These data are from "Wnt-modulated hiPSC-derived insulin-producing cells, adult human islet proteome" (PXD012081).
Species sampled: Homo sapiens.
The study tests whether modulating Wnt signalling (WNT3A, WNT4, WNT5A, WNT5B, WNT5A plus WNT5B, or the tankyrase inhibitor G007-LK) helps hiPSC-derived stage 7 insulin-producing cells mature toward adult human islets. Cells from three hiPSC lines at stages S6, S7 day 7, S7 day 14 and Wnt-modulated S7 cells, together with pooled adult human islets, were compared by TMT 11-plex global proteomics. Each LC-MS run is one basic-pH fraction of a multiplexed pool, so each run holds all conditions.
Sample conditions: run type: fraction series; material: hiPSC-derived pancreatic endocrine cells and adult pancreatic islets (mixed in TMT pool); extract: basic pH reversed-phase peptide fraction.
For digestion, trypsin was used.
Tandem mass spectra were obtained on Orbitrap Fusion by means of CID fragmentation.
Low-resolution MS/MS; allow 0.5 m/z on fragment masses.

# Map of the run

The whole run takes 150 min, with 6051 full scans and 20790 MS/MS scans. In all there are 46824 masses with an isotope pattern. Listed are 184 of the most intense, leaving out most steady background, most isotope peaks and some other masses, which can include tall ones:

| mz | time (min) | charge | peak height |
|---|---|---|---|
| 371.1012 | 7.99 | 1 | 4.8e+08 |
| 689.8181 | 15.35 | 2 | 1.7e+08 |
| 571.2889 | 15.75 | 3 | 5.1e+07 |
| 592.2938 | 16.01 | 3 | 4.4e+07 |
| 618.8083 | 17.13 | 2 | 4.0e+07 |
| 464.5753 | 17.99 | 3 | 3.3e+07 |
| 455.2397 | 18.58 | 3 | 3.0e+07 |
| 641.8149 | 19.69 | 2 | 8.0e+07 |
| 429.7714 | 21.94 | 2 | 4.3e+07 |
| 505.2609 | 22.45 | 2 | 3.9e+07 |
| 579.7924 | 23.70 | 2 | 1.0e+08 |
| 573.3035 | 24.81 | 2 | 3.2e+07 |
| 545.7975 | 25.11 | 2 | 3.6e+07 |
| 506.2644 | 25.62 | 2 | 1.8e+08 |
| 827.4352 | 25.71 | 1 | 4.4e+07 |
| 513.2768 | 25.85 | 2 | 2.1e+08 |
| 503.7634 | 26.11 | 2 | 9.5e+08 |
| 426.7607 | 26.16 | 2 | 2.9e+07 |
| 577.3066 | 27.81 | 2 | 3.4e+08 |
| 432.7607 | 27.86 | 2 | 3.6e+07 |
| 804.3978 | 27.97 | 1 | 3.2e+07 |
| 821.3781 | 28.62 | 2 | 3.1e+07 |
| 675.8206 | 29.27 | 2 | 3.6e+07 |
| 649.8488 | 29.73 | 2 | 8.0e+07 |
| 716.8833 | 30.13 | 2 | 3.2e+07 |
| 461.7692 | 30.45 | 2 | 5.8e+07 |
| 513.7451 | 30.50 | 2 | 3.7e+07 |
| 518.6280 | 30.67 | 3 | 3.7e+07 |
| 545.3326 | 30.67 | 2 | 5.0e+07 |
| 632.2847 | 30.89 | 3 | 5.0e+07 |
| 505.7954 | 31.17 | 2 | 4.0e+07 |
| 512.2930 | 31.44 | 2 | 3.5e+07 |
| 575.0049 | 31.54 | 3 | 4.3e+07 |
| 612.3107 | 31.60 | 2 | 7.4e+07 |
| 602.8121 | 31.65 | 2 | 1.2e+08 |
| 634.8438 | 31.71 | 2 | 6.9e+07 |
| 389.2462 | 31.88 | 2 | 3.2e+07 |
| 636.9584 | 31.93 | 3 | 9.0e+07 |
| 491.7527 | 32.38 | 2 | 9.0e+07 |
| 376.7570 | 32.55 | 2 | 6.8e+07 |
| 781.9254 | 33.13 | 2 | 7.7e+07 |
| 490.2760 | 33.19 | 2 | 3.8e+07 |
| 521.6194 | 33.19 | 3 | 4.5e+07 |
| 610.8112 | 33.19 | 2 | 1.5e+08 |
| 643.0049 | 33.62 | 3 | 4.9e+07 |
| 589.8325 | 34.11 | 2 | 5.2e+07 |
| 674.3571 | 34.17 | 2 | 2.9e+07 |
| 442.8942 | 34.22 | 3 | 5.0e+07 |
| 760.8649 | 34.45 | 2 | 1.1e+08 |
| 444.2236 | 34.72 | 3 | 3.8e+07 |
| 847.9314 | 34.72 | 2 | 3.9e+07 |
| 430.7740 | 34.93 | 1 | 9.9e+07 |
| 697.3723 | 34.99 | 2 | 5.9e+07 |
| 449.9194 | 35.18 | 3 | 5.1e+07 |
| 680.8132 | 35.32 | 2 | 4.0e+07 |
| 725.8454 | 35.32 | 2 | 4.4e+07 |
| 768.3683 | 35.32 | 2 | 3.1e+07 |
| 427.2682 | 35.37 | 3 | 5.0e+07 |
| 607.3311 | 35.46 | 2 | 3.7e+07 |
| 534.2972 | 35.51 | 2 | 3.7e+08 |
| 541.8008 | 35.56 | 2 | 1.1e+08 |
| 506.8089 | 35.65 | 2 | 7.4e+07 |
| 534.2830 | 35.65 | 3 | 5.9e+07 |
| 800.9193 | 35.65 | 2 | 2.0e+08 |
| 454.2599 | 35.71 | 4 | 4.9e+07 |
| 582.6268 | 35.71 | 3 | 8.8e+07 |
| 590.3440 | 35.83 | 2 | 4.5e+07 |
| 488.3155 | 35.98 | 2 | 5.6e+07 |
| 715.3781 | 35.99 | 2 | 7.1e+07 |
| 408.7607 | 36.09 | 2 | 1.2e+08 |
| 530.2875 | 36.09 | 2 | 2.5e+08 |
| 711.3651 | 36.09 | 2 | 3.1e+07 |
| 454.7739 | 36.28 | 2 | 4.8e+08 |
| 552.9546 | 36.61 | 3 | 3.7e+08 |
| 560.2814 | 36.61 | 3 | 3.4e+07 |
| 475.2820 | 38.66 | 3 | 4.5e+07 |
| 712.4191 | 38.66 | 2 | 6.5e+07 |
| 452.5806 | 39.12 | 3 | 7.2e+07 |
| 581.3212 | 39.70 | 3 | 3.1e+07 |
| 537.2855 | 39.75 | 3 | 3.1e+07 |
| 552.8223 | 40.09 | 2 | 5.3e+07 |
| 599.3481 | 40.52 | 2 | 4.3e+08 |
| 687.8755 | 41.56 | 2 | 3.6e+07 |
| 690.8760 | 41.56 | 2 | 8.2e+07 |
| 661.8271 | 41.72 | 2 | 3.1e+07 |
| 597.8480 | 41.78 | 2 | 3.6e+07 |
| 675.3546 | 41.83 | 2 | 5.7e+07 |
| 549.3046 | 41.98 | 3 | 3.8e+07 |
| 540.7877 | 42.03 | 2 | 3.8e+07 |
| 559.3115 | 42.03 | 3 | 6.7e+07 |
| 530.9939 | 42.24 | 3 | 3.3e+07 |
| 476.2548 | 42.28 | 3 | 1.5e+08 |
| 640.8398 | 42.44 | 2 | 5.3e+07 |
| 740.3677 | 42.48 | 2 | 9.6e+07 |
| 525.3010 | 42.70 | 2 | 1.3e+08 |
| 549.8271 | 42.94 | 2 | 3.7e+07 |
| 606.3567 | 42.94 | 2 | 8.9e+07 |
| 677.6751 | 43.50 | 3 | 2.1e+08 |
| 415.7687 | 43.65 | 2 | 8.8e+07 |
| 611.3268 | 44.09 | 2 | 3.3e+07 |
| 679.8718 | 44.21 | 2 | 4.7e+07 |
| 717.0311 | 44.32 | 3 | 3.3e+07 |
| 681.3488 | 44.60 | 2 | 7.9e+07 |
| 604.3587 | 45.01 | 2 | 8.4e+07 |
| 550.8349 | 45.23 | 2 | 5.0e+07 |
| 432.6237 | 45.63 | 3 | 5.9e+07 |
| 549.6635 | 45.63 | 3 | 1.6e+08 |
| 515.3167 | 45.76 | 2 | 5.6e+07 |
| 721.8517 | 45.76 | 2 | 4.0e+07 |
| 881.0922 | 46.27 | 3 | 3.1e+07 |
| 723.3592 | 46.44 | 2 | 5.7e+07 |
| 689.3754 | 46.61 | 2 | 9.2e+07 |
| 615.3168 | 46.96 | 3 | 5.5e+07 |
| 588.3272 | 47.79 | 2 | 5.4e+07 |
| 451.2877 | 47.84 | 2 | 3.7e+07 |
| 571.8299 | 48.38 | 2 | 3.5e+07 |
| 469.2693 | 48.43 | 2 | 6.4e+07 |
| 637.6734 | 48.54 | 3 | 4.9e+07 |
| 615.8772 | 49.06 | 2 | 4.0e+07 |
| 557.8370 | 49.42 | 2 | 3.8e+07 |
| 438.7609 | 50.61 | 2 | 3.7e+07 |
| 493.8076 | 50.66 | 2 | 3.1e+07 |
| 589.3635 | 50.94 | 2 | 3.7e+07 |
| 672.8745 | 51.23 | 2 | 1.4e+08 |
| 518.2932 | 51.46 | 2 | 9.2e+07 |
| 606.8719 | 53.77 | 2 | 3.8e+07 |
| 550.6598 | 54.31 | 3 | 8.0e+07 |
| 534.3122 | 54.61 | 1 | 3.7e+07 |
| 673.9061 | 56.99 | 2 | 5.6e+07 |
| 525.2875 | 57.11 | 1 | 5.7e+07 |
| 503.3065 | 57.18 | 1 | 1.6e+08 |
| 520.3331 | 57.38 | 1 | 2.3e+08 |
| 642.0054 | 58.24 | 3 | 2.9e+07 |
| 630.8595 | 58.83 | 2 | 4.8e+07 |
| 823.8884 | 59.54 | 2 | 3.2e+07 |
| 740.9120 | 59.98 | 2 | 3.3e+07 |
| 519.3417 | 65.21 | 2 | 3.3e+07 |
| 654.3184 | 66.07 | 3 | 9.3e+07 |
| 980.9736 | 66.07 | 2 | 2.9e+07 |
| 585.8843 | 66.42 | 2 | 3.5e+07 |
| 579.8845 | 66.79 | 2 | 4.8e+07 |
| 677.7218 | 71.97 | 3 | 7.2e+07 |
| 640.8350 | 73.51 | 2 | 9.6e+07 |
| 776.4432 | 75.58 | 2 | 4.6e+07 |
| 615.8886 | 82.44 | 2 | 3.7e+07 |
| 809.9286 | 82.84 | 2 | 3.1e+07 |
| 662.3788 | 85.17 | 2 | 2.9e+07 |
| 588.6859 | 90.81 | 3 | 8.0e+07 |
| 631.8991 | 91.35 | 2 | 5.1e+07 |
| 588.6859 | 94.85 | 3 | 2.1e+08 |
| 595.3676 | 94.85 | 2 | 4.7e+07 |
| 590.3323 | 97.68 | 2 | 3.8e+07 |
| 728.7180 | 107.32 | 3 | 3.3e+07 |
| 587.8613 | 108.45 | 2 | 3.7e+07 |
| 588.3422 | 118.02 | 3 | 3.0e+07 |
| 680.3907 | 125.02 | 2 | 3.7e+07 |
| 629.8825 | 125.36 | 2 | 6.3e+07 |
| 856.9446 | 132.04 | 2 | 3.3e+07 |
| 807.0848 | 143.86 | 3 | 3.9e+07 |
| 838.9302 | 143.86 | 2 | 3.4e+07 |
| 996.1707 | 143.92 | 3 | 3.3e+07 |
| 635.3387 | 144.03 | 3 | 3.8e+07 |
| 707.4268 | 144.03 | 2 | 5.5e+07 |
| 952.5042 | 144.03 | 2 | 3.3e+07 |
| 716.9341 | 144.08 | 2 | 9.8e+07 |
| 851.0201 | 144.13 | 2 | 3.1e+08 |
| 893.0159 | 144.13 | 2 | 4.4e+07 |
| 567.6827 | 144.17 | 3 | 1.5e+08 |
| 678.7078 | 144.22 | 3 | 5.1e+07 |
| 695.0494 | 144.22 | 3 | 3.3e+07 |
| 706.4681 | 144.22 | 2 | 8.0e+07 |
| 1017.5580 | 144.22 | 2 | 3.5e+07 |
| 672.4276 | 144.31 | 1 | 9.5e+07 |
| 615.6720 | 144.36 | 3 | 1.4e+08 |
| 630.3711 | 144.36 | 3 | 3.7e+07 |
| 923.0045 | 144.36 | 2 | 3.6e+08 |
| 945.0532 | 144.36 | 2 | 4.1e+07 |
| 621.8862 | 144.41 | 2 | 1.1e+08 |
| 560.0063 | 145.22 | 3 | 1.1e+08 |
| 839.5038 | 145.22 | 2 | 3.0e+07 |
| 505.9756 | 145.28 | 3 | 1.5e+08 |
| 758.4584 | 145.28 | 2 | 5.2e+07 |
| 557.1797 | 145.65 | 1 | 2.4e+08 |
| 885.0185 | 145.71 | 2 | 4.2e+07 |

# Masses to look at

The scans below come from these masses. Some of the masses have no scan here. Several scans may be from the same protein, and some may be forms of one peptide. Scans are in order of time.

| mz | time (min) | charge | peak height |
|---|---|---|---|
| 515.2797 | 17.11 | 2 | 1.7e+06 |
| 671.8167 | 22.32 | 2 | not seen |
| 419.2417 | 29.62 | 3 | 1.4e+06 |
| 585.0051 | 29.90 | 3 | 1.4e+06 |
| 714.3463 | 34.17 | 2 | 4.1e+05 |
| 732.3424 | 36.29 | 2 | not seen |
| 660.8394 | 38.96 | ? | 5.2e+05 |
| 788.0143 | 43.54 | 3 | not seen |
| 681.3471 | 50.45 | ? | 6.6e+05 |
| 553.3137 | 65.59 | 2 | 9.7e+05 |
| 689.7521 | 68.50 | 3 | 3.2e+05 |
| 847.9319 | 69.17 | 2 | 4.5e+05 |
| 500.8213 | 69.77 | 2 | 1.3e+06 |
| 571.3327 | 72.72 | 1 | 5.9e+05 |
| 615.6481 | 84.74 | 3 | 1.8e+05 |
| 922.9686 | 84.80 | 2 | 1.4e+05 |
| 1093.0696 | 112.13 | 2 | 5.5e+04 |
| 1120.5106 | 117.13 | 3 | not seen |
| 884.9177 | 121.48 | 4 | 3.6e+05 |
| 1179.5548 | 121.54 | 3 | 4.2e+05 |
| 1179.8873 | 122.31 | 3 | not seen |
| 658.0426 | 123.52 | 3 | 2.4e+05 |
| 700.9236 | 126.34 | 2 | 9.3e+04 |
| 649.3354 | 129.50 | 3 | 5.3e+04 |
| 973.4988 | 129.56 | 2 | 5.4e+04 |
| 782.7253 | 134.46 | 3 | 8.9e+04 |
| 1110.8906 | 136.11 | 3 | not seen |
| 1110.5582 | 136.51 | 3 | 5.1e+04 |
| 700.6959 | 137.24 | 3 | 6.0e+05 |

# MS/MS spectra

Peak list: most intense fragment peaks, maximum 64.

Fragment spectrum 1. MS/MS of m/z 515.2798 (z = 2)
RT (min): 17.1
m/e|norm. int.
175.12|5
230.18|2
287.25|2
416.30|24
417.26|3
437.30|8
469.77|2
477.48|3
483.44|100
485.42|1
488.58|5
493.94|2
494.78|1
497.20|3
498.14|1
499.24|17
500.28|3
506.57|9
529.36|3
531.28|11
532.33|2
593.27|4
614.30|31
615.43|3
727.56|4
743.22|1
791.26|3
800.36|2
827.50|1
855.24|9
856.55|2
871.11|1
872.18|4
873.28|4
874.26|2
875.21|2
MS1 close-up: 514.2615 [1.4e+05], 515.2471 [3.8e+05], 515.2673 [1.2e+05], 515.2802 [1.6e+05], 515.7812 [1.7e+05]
Candidate: [TMT6plex]-GPDDLQR (fairly confident)
Source protein: NAD(+) hydrolase SARM1 (SARM1, Q6SZW1)
Matched peaks: 175.12 = y1; 416.30 = y3; 531.28 = y4; 499.24 = b3; 614.30 = b4; 727.56 = b5; 855.24 = b6; 506.57 = prec-H2O++; 417.26 = y3 13C; 500.28 = b3 13C; 532.33 = y4 13C; 615.43 = b4 13C

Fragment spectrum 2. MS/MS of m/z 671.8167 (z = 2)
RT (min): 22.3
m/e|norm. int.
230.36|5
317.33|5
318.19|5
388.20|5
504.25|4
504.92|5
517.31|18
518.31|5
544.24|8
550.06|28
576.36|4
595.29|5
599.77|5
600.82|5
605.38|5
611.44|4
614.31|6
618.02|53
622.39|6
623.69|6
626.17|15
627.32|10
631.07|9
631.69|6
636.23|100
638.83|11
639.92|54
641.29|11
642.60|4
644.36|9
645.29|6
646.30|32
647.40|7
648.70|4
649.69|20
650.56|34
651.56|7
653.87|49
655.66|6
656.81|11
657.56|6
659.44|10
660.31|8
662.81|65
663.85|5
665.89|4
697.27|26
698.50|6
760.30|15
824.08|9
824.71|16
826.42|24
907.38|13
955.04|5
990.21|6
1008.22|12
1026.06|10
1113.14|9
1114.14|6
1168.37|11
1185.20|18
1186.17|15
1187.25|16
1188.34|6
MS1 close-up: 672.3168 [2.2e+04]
Candidate: [TMT6plex]-SAEEGGFTC[Carbamidomethyl]R (confident)
Source protein: Sialic acid-binding Ig-like lectin 5 (SIGLEC5, O15389)
Matched peaks: 639.92 = y5; 697.27 = y6; 826.42 = y7; 388.20 = b2; 517.31 = b3; 646.30 = b4; 760.30 = b6; 907.38 = b7; 1168.37 = b9; 1008.22 = b8 or y9-H2O; 662.81 = prec-H2O++; 518.31 = b3 13C; 647.40 = b4 13C

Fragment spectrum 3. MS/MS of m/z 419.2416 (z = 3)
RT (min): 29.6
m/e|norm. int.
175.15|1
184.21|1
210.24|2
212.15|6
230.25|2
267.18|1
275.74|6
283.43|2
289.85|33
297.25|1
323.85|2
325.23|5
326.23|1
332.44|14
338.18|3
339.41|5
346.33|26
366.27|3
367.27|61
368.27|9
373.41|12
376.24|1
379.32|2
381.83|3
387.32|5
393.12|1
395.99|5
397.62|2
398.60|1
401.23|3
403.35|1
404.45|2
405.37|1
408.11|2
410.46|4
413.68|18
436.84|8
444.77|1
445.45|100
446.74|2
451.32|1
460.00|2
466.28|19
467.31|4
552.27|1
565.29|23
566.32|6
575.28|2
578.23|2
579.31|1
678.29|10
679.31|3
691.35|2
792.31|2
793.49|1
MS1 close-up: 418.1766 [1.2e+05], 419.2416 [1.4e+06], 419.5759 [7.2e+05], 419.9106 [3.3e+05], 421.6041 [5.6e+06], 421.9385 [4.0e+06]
Candidate: [TMT6plex]-HPNIVQYR (confident)
Source protein: Serine/threonine-protein kinase Nek1 (NEK1, Q96PY6)
Matched peaks: 338.18 = y2; 466.28 = y3; 565.29 = y4; 283.43 = y4++; 678.29 = y5; 792.31 = y6; 445.45 = y7++; 367.27 = b1; 578.23 = b3; 289.85 = b3++; 346.33 = b4++; 395.99 = b5++; 436.84 = y7-NH3++; 368.27 = b1 13C; 467.31 = y3 13C; 566.32 = y4 13C; 679.31 = y5 13C; 793.49 = y6 13C

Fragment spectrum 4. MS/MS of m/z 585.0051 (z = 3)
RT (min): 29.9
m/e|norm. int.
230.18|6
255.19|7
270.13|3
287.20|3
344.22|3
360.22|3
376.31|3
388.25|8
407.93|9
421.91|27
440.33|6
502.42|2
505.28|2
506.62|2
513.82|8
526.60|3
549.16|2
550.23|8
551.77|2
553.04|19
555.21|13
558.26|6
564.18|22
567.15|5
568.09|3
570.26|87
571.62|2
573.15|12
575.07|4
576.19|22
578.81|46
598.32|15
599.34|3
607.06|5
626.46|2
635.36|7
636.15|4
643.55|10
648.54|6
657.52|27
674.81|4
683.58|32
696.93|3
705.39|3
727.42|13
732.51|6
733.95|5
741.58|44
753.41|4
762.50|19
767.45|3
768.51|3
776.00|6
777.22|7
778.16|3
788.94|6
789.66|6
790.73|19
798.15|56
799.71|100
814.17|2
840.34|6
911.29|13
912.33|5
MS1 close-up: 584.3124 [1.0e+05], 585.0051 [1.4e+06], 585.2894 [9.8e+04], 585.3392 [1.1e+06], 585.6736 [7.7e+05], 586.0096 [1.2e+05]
Candidate: [TMT6plex]-GTPK[TMT6plex]PSEGTPAPR (confident)
Source protein: MICAL-like protein 1 (MICALL1, Q8N3F8)
Matched peaks: 440.33 = y4; 598.32 = y6; 727.42 = y7; 407.93 = y8++; 911.29 = y9; 683.58 = y11++; 733.95 = y12++; 287.20 = b1; 388.25 = b2; 421.91 = b4++; 513.82 = b6++; 578.81 = b7++; 657.52 = b9++; 741.58 = b11++; 360.22 = a2; 599.34 = y6 13C; 912.33 = y9 13C

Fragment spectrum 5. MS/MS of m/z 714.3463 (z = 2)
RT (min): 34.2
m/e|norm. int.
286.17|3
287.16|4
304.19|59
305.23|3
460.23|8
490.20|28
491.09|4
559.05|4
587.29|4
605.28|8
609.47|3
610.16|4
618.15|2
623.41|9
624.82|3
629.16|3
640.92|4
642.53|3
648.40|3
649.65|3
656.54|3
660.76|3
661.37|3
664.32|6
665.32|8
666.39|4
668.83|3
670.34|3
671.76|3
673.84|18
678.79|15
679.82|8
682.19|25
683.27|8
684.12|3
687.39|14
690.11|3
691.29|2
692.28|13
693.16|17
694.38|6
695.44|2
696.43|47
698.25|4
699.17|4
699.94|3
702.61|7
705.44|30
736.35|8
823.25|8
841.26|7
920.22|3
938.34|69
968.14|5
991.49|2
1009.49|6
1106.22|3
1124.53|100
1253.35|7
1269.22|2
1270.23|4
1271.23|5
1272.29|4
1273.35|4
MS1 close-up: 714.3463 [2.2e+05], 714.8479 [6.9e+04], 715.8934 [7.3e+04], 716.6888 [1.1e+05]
Candidate: [TMT6plex]-TEYLSN[Deamidated]ADER (confident)
Source protein: Cytoplasmic dynein 1 heavy chain 1 (DYNC1H1, Q14204)
Matched peaks: 304.19 = y2; 490.20 = y4; 692.28 = y6; 460.23 = b2; 623.41 = b3; 736.35 = b4; 938.34 = b6; 1009.49 = b7; 1124.53 = b8; 286.17 = y2-H2O; 287.16 = y2-NH3; 587.29 = y5-H2O; 991.49 = b7-H2O; 705.44 = prec-H2O++; 491.09 = y4 13C

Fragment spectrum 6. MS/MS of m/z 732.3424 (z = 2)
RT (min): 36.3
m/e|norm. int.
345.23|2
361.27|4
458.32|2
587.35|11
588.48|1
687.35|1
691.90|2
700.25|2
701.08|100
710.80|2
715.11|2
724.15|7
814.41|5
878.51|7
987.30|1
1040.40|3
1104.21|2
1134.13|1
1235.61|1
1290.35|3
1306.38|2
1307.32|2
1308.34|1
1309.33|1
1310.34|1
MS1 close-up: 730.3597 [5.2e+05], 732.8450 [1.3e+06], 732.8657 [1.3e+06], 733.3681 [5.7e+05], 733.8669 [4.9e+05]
Candidate: [TMT6plex]-TFANYSTC[Carbamidomethyl]DR (tentative)
Source protein: NAD(+) hydrolase SARM1 (SARM1, Q6SZW1), if the peptide is right
Matched peaks: 724.15 = prec-NH3++

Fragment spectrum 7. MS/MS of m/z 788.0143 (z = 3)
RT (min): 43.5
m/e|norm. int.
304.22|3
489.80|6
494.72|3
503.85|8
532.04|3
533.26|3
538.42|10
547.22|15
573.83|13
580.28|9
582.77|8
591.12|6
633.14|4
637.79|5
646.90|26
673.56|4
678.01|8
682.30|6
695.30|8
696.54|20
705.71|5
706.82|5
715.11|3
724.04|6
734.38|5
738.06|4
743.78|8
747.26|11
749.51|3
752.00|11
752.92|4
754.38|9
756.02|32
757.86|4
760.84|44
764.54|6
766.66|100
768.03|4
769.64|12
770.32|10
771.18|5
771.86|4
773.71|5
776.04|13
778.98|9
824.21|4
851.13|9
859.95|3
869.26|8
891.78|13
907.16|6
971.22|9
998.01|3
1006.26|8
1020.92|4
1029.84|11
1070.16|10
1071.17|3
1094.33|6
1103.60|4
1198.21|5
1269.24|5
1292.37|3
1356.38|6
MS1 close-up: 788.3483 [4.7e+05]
Candidate: [TMT6plex]-C[Carbamidomethyl]YTQSHSAQVM[Oxidation]EDFEER (confident)
Source protein: Extracellular matrix organizing protein FRAS1 (FRAS1, Q86XX4)
Matched peaks: 304.22 = y2; 580.28 = y4; 695.30 = y5; 824.21 = y6; 971.22 = y7; 1070.16 = y8; 1356.38 = y11; 747.26 = y12++; 869.26 = b5; 1006.26 = b6; 547.22 = b7++; 582.77 = b8++; 1292.37 = b9; 646.90 = b9++; 696.54 = b10++; 769.64 = b11++; 891.78 = b13++; 1029.84 = b15++; 1094.33 = b16++; 851.13 = b5-H2O; 573.83 = b8-H2O++; 760.84 = b11-H2O++; 1071.17 = y8 13C

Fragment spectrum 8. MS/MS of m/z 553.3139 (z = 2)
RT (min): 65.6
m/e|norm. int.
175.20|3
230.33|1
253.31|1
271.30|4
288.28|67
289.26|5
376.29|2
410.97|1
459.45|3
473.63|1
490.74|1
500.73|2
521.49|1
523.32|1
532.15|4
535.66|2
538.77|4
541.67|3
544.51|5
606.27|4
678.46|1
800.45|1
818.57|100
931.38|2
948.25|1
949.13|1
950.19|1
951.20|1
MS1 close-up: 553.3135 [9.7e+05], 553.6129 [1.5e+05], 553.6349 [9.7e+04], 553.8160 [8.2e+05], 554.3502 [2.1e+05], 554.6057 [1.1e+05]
Candidate: [TMT6plex]-TQFPDLR (fairly confident)
Source protein: Helicase SRCAP (SRCAP, Q6ZRS2)
Matched peaks: 175.20 = y1; 288.28 = y2; 459.45 = b2; 606.27 = b3; 818.57 = b5; 931.38 = b6; 271.30 = y2-NH3; 544.51 = prec-H2O++

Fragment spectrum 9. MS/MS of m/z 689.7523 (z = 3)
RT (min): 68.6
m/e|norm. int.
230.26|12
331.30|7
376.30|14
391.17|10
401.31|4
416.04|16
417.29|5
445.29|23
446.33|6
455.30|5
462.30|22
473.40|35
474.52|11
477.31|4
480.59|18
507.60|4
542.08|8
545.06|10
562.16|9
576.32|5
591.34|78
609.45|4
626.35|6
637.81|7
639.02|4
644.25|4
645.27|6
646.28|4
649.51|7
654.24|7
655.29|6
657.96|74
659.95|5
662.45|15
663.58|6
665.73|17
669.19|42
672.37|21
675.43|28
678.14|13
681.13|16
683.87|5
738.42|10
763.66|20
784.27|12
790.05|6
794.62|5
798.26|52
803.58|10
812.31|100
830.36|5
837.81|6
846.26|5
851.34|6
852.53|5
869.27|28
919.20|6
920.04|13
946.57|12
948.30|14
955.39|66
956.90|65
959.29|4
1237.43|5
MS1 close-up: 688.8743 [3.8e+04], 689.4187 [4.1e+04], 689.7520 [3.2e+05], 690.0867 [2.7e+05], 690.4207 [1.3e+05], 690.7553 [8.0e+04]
Candidate: [TMT6plex]-TNPPVIQEEK[TMT6plex]PK[TMT6plex] (confident)
Source protein: Protein disulfide-isomerase A3 (PDIA3, P30101)
Matched peaks: 376.30 = y1; 473.40 = y2; 416.04 = y3++; 480.59 = y4++; 545.06 = y5++; 665.73 = y7++; 763.66 = y9++; 812.31 = y10++; 869.27 = y11++; 331.30 = b1; 445.29 = b2; 738.42 = b5; 851.34 = b6; 798.26 = b10++; 455.30 = y2-H2O; 542.08 = y10+++ or b3; 683.87 = prec-H2O+++; 446.33 = b2 13C; 474.52 = y2 13C

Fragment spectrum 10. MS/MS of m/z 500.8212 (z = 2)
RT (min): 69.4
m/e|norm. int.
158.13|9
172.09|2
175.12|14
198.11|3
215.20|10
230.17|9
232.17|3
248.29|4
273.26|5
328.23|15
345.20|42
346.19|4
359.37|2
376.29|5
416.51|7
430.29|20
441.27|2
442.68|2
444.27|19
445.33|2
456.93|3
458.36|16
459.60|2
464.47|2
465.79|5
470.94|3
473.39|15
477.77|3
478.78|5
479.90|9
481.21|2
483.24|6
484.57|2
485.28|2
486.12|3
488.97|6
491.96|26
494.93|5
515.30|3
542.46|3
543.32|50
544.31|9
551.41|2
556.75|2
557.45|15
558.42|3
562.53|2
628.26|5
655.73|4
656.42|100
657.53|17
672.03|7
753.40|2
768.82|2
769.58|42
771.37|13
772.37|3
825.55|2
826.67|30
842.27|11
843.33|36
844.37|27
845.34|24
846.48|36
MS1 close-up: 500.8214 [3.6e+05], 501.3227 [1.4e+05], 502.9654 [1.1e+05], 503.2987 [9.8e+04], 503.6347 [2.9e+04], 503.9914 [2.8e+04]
Candidate: [TMT6plex]-DVVILGR (confident)
Source protein: Protein O-GlcNAcase (OGA, O60502)
Matched peaks: 175.12 = y1; 232.17 = y2; 458.36 = y4; 557.45 = y5; 656.42 = y6; 444.27 = b2; 543.32 = b3; 769.58 = b5; 826.67 = b6; 158.13 = y1-NH3; 215.20 = y2-NH3; 328.23 = y3-NH3; 441.27 = y4-NH3; 515.30 = a3; 345.20 = y3 or b1; 491.96 = prec-H2O++; 445.33 = b2 13C; 544.31 = b3 13C; 558.42 = y5 13C; 657.53 = y6 13C

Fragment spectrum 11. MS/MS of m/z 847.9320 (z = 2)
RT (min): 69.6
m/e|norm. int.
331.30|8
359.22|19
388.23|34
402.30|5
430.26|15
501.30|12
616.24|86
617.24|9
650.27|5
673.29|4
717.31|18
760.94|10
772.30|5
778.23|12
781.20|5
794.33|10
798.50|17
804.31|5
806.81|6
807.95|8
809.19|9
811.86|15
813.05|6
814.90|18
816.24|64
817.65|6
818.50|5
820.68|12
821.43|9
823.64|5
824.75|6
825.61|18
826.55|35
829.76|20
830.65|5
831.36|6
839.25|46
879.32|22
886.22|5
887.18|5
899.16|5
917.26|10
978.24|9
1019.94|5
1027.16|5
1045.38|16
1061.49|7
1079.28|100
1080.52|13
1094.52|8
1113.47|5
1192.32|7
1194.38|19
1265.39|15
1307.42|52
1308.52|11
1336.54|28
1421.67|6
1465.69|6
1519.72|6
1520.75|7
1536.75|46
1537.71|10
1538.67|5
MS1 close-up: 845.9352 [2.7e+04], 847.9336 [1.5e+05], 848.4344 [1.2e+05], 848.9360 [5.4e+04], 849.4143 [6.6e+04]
Candidate: [TMT6plex]-EAADTVTQFDNVR (confident)
Source protein: SWI/SNF complex subunit SMARCC2 (SMARCC2, Q8TAQ2)
Matched peaks: 388.23 = y3; 650.27 = y5; 778.23 = y6; 879.32 = y7; 978.24 = y8; 1079.28 = y9; 1194.38 = y10; 1265.39 = y11; 1336.54 = y12; 359.22 = b1; 430.26 = b2; 501.30 = b3; 616.24 = b4; 717.31 = b5; 816.24 = b6; 917.26 = b7; 1045.38 = b8; 1192.32 = b9; 1307.42 = b10; 1421.67 = b11; 1520.75 = b12; 1061.49 = y9-H2O; 798.50 = b6-H2O; 899.16 = b7-H2O; 331.30 = a1; 402.30 = a2; 839.25 = prec-H2O++; 617.24 = b4 13C; 1308.52 = b10 13C

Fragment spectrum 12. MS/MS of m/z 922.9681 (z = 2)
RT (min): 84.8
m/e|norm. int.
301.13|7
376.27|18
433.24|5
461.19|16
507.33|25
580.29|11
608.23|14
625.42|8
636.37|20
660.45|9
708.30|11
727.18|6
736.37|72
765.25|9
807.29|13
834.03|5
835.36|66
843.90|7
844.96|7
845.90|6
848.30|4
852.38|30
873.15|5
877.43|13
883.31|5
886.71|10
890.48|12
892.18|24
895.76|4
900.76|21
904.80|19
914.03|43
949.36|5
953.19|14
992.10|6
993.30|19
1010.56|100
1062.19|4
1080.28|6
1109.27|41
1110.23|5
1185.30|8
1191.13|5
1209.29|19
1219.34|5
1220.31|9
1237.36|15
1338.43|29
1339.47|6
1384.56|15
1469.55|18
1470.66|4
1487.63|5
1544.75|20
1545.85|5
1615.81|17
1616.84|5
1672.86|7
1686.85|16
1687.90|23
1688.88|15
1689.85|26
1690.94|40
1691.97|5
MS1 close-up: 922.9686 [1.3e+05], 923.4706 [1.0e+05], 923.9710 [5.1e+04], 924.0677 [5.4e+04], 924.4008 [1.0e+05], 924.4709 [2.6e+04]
Candidate: [TMT6plex]-AC[Carbamidomethyl]FQVGTSEEMK[TMT6plex] (confident)
Source protein: Nuclear pore complex protein Nup214 (NUP214, P35658)
Matched peaks: 376.27 = y1; 507.33 = y2; 636.37 = y3; 765.25 = y4; 852.38 = y5; 953.19 = y6; 1010.56 = y7; 1109.27 = y8; 1237.36 = y9; 1384.56 = y10; 1544.75 = y11; 301.13 = b1; 461.19 = b2; 608.23 = b3; 736.37 = b4; 835.36 = b5; 892.18 = b6; 1080.28 = b8; 1209.29 = b9; 1338.43 = b10; 1469.55 = b11; 433.24 = a2; 580.29 = a3; 708.30 = a4; 807.29 = a5; 993.30 = b7 or y7-NH3; 914.03 = prec-H2O++; 1110.23 = y8 13C; 1339.47 = b10 13C; 1470.66 = b11 13C; 1545.85 = y11 13C

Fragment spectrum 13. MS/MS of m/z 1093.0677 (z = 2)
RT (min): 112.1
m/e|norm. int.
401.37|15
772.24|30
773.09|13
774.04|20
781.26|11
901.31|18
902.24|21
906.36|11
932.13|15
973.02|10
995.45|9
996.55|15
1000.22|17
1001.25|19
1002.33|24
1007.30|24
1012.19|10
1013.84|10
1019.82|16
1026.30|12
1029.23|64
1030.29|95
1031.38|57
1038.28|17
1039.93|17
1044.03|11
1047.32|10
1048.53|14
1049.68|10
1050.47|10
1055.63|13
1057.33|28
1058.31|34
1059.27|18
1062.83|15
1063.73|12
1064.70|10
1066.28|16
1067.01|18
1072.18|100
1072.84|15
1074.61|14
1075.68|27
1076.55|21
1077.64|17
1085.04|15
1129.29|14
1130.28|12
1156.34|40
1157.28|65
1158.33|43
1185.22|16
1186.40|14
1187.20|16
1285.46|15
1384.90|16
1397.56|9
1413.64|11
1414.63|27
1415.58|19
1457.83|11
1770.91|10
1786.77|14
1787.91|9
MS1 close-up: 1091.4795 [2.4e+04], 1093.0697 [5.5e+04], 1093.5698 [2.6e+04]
Candidate: [TMT6plex]-AVQEDEVGVPGSNSADLLR (fairly confident)
Source protein: NBAS subunit of NRZ tethering complex (NBAS, A2RRP1)
Matched peaks: 932.13 = y9; 1029.23 = y10; 1185.22 = y12; 1413.64 = y14; 772.24 = b5; 901.31 = b6; 1000.22 = b7; 1057.33 = b8; 1156.34 = b9; 1397.56 = b12; 773.09 = b5 13C; 1186.40 = y12 13C

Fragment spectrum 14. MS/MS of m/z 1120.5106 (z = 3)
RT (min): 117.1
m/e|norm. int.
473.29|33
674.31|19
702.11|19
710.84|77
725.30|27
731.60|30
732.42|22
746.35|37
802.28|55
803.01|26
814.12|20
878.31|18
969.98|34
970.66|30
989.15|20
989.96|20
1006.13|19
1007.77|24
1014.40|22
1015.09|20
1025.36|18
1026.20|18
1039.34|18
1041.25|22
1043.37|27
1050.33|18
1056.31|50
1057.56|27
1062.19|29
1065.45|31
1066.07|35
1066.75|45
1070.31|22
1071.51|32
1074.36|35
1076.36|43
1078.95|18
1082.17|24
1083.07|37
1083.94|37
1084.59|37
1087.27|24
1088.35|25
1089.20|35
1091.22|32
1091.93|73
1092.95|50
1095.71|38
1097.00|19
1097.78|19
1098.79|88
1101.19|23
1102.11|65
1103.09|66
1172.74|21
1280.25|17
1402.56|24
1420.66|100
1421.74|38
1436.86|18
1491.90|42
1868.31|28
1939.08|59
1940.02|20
Candidate: [TMT6plex]-SPEMSM[Oxidation]QEDC[Carbamidomethyl]ISDIAPMQTDEQTNK[TMT6plex] (leaning); [TMT6plex]-SPEM[Oxidation]SMQEDC[Carbamidomethyl]ISDIAPMQTDEQTNK[TMT6plex] (doubtful)
Same sequence; the site is what is uncertain.
Source protein: Protein O-GlcNAcase (OGA, O60502)
Matched peaks (best match): 1420.66 = y10; 710.84 = y10++; 1491.90 = y11; 746.35 = y11++; 803.01 = y12++; 1097.78 = y17++; 674.31 = b4; 878.31 = b13++; 970.66 = b15++; 1084.59 = b17++; 1402.56 = y10-H2O; 1421.74 = y10 13C

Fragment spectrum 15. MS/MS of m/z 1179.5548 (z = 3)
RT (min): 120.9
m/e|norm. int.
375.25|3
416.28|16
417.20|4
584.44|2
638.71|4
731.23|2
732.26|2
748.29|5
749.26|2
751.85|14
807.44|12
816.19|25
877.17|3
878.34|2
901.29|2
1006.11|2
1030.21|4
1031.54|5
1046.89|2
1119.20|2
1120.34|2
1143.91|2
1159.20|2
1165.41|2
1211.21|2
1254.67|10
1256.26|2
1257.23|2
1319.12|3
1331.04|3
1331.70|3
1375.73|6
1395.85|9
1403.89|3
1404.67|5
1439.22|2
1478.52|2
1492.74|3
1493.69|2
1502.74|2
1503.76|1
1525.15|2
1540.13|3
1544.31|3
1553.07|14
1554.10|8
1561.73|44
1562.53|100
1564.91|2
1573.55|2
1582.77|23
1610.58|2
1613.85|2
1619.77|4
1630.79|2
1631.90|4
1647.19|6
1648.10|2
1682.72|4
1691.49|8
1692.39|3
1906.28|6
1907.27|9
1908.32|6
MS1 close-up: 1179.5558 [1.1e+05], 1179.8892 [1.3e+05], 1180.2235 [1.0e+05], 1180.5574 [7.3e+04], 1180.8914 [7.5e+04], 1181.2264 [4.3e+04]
Candidate: [TMT6plex]-ADPAFGLESSGIAGTTSDEPERIEESGNDEAR (fairly confident)
Source protein: SWI/SNF complex subunit SMARCC2 (SMARCC2, Q8TAQ2)
Matched peaks: 375.25 = y3; 748.29 = y7; 1404.67 = y12; 1630.79 = y14; 816.19 = y14++; 807.44 = y23+++; 1403.89 = y27++; 416.28 = b2; 584.44 = b4; 1331.04 = b24++; 1553.07 = y30-NH3++; 1257.23 = b23-H2O++; 417.20 = b2 13C; 749.26 = y7 13C

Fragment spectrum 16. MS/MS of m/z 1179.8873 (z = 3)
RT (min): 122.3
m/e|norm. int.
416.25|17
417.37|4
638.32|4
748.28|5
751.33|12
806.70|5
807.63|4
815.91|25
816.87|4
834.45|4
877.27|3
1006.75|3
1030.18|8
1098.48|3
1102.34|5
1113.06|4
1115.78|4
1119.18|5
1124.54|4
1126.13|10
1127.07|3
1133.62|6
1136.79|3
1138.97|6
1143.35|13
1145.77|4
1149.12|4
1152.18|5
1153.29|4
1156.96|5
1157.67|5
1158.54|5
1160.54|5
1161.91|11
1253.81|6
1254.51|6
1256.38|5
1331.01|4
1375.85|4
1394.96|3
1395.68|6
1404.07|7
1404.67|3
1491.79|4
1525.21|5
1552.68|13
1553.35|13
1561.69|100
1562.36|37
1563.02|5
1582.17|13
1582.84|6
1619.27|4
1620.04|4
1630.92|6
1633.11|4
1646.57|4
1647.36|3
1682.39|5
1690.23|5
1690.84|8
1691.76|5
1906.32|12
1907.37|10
Candidate: not identified

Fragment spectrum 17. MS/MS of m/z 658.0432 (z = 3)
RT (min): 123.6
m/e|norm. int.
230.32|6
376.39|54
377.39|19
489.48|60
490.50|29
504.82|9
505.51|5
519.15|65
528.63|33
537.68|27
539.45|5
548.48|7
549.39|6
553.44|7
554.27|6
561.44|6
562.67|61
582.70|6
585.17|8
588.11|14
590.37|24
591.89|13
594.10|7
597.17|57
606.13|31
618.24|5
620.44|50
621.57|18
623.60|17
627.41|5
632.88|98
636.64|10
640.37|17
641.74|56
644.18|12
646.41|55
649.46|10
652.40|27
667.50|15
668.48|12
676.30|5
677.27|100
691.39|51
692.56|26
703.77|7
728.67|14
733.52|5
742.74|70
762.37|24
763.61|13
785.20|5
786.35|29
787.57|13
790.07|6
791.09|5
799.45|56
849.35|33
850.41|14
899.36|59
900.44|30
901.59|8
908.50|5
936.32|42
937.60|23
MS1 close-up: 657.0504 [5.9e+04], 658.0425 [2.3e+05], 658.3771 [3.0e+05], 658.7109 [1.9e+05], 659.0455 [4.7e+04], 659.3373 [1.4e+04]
Candidate: [TMT6plex]-C[Carbamidomethyl]SIPVLHSSAAMLK[TMT6plex] (confident)
Source protein: Bystin (BYSL, Q13895)
Matched peaks: 376.39 = y1; 489.48 = y2; 620.44 = y3; 691.39 = y4; 762.37 = y5; 849.35 = y6; 936.32 = y7; 537.68 = y8++; 594.10 = y9++; 590.37 = b3; 786.35 = b5; 899.36 = b6; 519.15 = b7++; 562.67 = b8++; 606.13 = b9++; 641.74 = b10++; 677.27 = b11++; 742.74 = b12++; 377.39 = y1 13C; 621.57 = y3 13C; 692.56 = y4 13C; 850.41 = y6 13C; 900.44 = b6 13C

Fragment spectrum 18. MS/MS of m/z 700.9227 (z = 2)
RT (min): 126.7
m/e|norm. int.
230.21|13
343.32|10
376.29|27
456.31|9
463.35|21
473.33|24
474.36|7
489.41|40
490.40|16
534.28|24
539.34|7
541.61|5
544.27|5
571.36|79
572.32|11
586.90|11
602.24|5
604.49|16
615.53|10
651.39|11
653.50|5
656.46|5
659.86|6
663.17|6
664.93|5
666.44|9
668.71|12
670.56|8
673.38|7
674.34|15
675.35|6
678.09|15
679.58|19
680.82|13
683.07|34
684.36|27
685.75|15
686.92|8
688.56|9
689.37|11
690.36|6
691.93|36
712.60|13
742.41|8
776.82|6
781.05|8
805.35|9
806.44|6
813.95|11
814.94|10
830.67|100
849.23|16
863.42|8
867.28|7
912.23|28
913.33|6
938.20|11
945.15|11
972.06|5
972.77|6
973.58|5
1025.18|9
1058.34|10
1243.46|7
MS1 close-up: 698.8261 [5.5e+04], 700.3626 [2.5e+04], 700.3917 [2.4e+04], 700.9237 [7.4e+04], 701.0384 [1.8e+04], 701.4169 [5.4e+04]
Candidate: [TMT6plex]-LLDPEDLK[TMT6plex] (tentative); [TMT6plex]-IIDPEDLK[TMT6plex] (tentative)
Leucine and isoleucine cannot be told apart here.
Source protein: Anamorsin (CIAPIN1, Q6FI81) (or a close relative)
Matched peaks (best match): 376.29 = y1; 489.41 = y2; 604.49 = y3; 830.67 = y5; 473.33 = y6++; 343.32 = b1; 456.31 = b2; 571.36 = b3; 668.71 = b4; 691.93 = prec-H2O++; 490.40 = y2 13C; 572.32 = b3 13C

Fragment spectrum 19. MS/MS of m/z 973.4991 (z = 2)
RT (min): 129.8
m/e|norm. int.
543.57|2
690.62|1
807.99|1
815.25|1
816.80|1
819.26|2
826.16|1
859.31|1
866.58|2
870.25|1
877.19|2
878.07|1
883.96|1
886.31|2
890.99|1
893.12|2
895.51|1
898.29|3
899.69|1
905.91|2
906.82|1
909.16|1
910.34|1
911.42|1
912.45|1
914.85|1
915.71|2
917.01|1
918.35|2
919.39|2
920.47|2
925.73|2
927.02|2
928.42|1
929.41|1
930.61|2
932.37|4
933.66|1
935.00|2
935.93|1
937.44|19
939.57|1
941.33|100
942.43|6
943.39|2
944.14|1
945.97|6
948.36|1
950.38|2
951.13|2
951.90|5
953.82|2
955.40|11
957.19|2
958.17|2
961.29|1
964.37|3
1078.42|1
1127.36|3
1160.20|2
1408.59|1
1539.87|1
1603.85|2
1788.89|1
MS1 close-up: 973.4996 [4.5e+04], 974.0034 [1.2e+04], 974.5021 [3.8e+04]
Candidate: [TMT6plex]-IAEM[Oxidation]EYSGANSIFLR (fairly confident)
Source protein: Bystin (BYSL, Q13895)
Matched peaks: 1127.36 = y10

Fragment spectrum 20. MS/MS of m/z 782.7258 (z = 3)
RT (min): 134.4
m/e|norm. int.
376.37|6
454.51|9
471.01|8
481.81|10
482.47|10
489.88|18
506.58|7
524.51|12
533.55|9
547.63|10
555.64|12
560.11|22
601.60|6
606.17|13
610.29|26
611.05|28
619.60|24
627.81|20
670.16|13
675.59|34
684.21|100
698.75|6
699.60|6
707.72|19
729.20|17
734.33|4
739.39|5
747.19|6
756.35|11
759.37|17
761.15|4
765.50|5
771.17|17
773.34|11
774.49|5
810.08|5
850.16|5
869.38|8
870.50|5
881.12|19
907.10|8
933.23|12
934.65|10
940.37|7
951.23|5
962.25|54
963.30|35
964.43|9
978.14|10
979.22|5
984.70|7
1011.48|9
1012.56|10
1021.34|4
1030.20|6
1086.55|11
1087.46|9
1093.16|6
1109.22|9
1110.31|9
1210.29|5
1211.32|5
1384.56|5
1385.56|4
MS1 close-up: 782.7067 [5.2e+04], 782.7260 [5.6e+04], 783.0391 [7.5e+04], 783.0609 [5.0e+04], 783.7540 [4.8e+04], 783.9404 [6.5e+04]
Candidate: [TMT6plex]-GEVLQIAANQC[Carbamidomethyl]C[Carbamidomethyl]PEC[Carbamidomethyl]VLR (fairly confident)
Source protein: Extracellular matrix organizing protein FRAS1 (FRAS1, Q86XX4)
Matched peaks: 773.34 = y6; 933.23 = y7; 611.05 = y9++; 756.35 = b5; 869.38 = b6; 940.37 = b7; 1011.48 = b8; 627.81 = b10++; 707.72 = b11++; 1086.55 = b17++; 610.29 = b4-H2O; 774.49 = y6 13C; 870.50 = b6 13C

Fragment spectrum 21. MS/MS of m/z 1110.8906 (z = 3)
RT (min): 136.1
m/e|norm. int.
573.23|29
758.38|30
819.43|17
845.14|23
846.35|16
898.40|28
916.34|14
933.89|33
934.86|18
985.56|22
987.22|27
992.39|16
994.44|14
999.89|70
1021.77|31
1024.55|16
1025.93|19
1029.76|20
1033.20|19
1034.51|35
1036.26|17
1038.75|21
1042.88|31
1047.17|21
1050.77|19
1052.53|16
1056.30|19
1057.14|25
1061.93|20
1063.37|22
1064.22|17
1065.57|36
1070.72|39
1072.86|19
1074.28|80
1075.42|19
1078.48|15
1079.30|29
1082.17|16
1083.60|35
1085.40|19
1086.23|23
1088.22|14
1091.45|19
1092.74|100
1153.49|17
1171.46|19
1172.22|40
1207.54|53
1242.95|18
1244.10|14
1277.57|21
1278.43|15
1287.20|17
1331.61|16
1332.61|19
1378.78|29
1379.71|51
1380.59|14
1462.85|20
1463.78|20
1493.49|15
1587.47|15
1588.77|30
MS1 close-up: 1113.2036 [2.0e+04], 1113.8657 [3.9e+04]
Candidate: [TMT6plex]-DLDTWYK[TMT6plex]EQSAAMSQEAASPATVQSR isolated at M+2 (fairly confident)
Source protein: Keratin, type I cytoskeletal 23 (KRT23, Q9C075) (or a close relative), a common contaminant
Matched peaks: 845.14 = y8; 916.34 = y9; 987.22 = y10; 1331.61 = y13; 1153.49 = y20++; 1378.78 = y23++; 573.23 = b3; 819.43 = b9++; 933.89 = b12++; 999.89 = b13++; 1042.88 = b14++; 1171.46 = b16++; 1207.54 = b17++; 1242.95 = b18++; 758.38 = y7 or y15-H2O++; 898.40 = b11++ or y9-H2O

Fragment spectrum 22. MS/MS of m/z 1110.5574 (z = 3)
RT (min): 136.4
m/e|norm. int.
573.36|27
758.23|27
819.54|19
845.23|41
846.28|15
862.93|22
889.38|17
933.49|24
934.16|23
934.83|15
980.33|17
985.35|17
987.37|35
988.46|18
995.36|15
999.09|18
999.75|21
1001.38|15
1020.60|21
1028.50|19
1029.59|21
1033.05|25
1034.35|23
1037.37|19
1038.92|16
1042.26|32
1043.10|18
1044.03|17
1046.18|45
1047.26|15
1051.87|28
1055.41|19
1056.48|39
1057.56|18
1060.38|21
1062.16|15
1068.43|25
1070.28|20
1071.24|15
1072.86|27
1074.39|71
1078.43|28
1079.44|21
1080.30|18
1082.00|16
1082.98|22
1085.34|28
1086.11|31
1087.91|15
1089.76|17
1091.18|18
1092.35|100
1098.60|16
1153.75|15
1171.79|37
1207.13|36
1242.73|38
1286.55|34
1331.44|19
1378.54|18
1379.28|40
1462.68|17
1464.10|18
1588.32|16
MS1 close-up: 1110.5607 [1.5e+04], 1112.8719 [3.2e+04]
Candidate: [TMT6plex]-DLDTWYK[TMT6plex]EQSAAMSQEAASPATVQSR isolated at M+1 (fairly confident)
Source protein: Keratin, type I cytoskeletal 23 (KRT23, Q9C075) (or a close relative), a common contaminant
Matched peaks: 758.23 = y7; 845.23 = y8; 987.37 = y10; 1331.44 = y13; 1462.68 = y14; 1153.75 = y20++; 1378.54 = y23++; 819.54 = b9++; 862.93 = b10++; 934.16 = b12++; 999.75 = b13++; 1171.79 = b16++; 1207.13 = b17++; 1242.73 = b18++; 1286.55 = b19++; 995.36 = a6 or y25+++; 988.46 = y10 13C

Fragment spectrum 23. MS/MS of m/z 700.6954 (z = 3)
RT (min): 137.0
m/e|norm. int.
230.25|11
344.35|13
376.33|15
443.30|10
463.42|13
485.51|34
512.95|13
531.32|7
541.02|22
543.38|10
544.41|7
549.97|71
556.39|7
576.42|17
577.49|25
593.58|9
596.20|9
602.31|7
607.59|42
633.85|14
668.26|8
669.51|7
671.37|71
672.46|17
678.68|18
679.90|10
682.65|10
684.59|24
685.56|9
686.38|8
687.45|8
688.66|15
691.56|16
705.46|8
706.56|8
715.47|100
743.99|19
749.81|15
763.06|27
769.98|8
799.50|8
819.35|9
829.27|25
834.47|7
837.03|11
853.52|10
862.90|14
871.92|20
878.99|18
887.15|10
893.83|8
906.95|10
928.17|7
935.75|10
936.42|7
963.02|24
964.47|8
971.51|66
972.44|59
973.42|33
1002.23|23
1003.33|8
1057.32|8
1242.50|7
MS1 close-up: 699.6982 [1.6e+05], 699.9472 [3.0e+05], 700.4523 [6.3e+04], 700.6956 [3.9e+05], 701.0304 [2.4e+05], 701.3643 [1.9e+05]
Candidate: no reliable match

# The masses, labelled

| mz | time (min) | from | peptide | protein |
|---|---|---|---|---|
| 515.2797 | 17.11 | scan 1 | [TMT6plex]-GPDDLQR | SARM1 |
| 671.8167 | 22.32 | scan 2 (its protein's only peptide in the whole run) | [TMT6plex]-SAEEGGFTC[Carbamidomethyl]R | SIGLEC5 (rests on one peptide) |
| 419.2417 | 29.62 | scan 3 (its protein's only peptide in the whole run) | [TMT6plex]-HPNIVQYR | NEK1 (rests on one peptide) |
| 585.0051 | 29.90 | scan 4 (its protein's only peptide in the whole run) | [TMT6plex]-GTPK[TMT6plex]PSEGTPAPR | MICALL1 (rests on one peptide) |
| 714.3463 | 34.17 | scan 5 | [TMT6plex]-TEYLSN[Deamidated]ADER | DYNC1H1 |
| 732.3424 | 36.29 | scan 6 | [TMT6plex]-TFANYSTC[Carbamidomethyl]DR (uncertain) | SARM1, if the peptide is right |
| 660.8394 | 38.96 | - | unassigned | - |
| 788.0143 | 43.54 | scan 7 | [TMT6plex]-C[Carbamidomethyl]YTQSHSAQVM[Oxidation]EDFEER | FRAS1 |
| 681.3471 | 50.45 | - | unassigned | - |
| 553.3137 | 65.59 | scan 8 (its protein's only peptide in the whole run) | [TMT6plex]-TQFPDLR | SRCAP (rests on one peptide) |
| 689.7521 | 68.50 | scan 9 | [TMT6plex]-TNPPVIQEEK[TMT6plex]PK[TMT6plex] | PDIA3 |
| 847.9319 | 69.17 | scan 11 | [TMT6plex]-EAADTVTQFDNVR | SMARCC2 |
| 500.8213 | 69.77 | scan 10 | [TMT6plex]-DVVILGR | OGA |
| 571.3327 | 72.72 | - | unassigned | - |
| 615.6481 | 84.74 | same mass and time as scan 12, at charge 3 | [TMT6plex]-AC[Carbamidomethyl]FQVGTSEEMK[TMT6plex] | NUP214 |
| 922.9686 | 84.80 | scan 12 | [TMT6plex]-AC[Carbamidomethyl]FQVGTSEEMK[TMT6plex] | NUP214 |
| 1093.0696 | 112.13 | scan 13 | [TMT6plex]-AVQEDEVGVPGSNSADLLR | NBAS |
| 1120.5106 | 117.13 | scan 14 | [TMT6plex]-SPEMSM[Oxidation]QEDC[Carbamidomethyl]ISDIAPMQTDEQTNK[TMT6plex] (site uncertain) | OGA |
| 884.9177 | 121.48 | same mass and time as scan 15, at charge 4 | [TMT6plex]-ADPAFGLESSGIAGTTSDEPERIEESGNDEAR | SMARCC2 |
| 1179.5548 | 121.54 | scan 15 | [TMT6plex]-ADPAFGLESSGIAGTTSDEPERIEESGNDEAR | SMARCC2 |
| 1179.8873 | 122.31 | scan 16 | unassigned | - |
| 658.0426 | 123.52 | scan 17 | [TMT6plex]-C[Carbamidomethyl]SIPVLHSSAAMLK[TMT6plex] | BYSL |
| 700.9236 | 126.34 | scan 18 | [TMT6plex]-LLDPEDLK[TMT6plex] (I or L uncertain) | CIAPIN1 (or a close relative) |
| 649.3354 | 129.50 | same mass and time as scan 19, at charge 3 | [TMT6plex]-IAEM[Oxidation]EYSGANSIFLR | BYSL |
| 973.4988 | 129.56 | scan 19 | [TMT6plex]-IAEM[Oxidation]EYSGANSIFLR | BYSL |
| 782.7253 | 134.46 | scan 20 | [TMT6plex]-GEVLQIAANQC[Carbamidomethyl]C[Carbamidomethyl]PEC[Carbamidomethyl]VLR | FRAS1 |
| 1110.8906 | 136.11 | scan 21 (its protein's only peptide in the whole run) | [TMT6plex]-DLDTWYK[TMT6plex]EQSAAMSQEAASPATVQSR isolated at M+2 | KRT23 (or a close relative), a contaminant (rests on one peptide) |
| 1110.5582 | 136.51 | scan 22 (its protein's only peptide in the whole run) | [TMT6plex]-DLDTWYK[TMT6plex]EQSAAMSQEAASPATVQSR isolated at M+1 | KRT23 (or a close relative), a contaminant (rests on one peptide) |
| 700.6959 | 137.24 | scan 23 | unassigned | - |

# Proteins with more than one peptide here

- Scans 7 and 20: 2 peptides of Extracellular matrix organizing protein FRAS1 (FRAS1, Q86XX4). These scans cover residues 73-90 and 2951-2967 of its 4008 residues.
- Scans 10 and 14: 2 peptides of Protein O-GlcNAcase (OGA, O60502). These scans cover residues 511-535 and 908-914 of its 916 residues.
- Scans 11 and 15: 2 peptides of SWI/SNF complex subunit SMARCC2 (SMARCC2, Q8TAQ2). These scans cover residues 16-28 and 729-760 of its 1214 residues.
- Scans 17 and 19: 2 peptides of Bystin (BYSL, Q13895). These scans cover residues 315-343 of its 437 residues.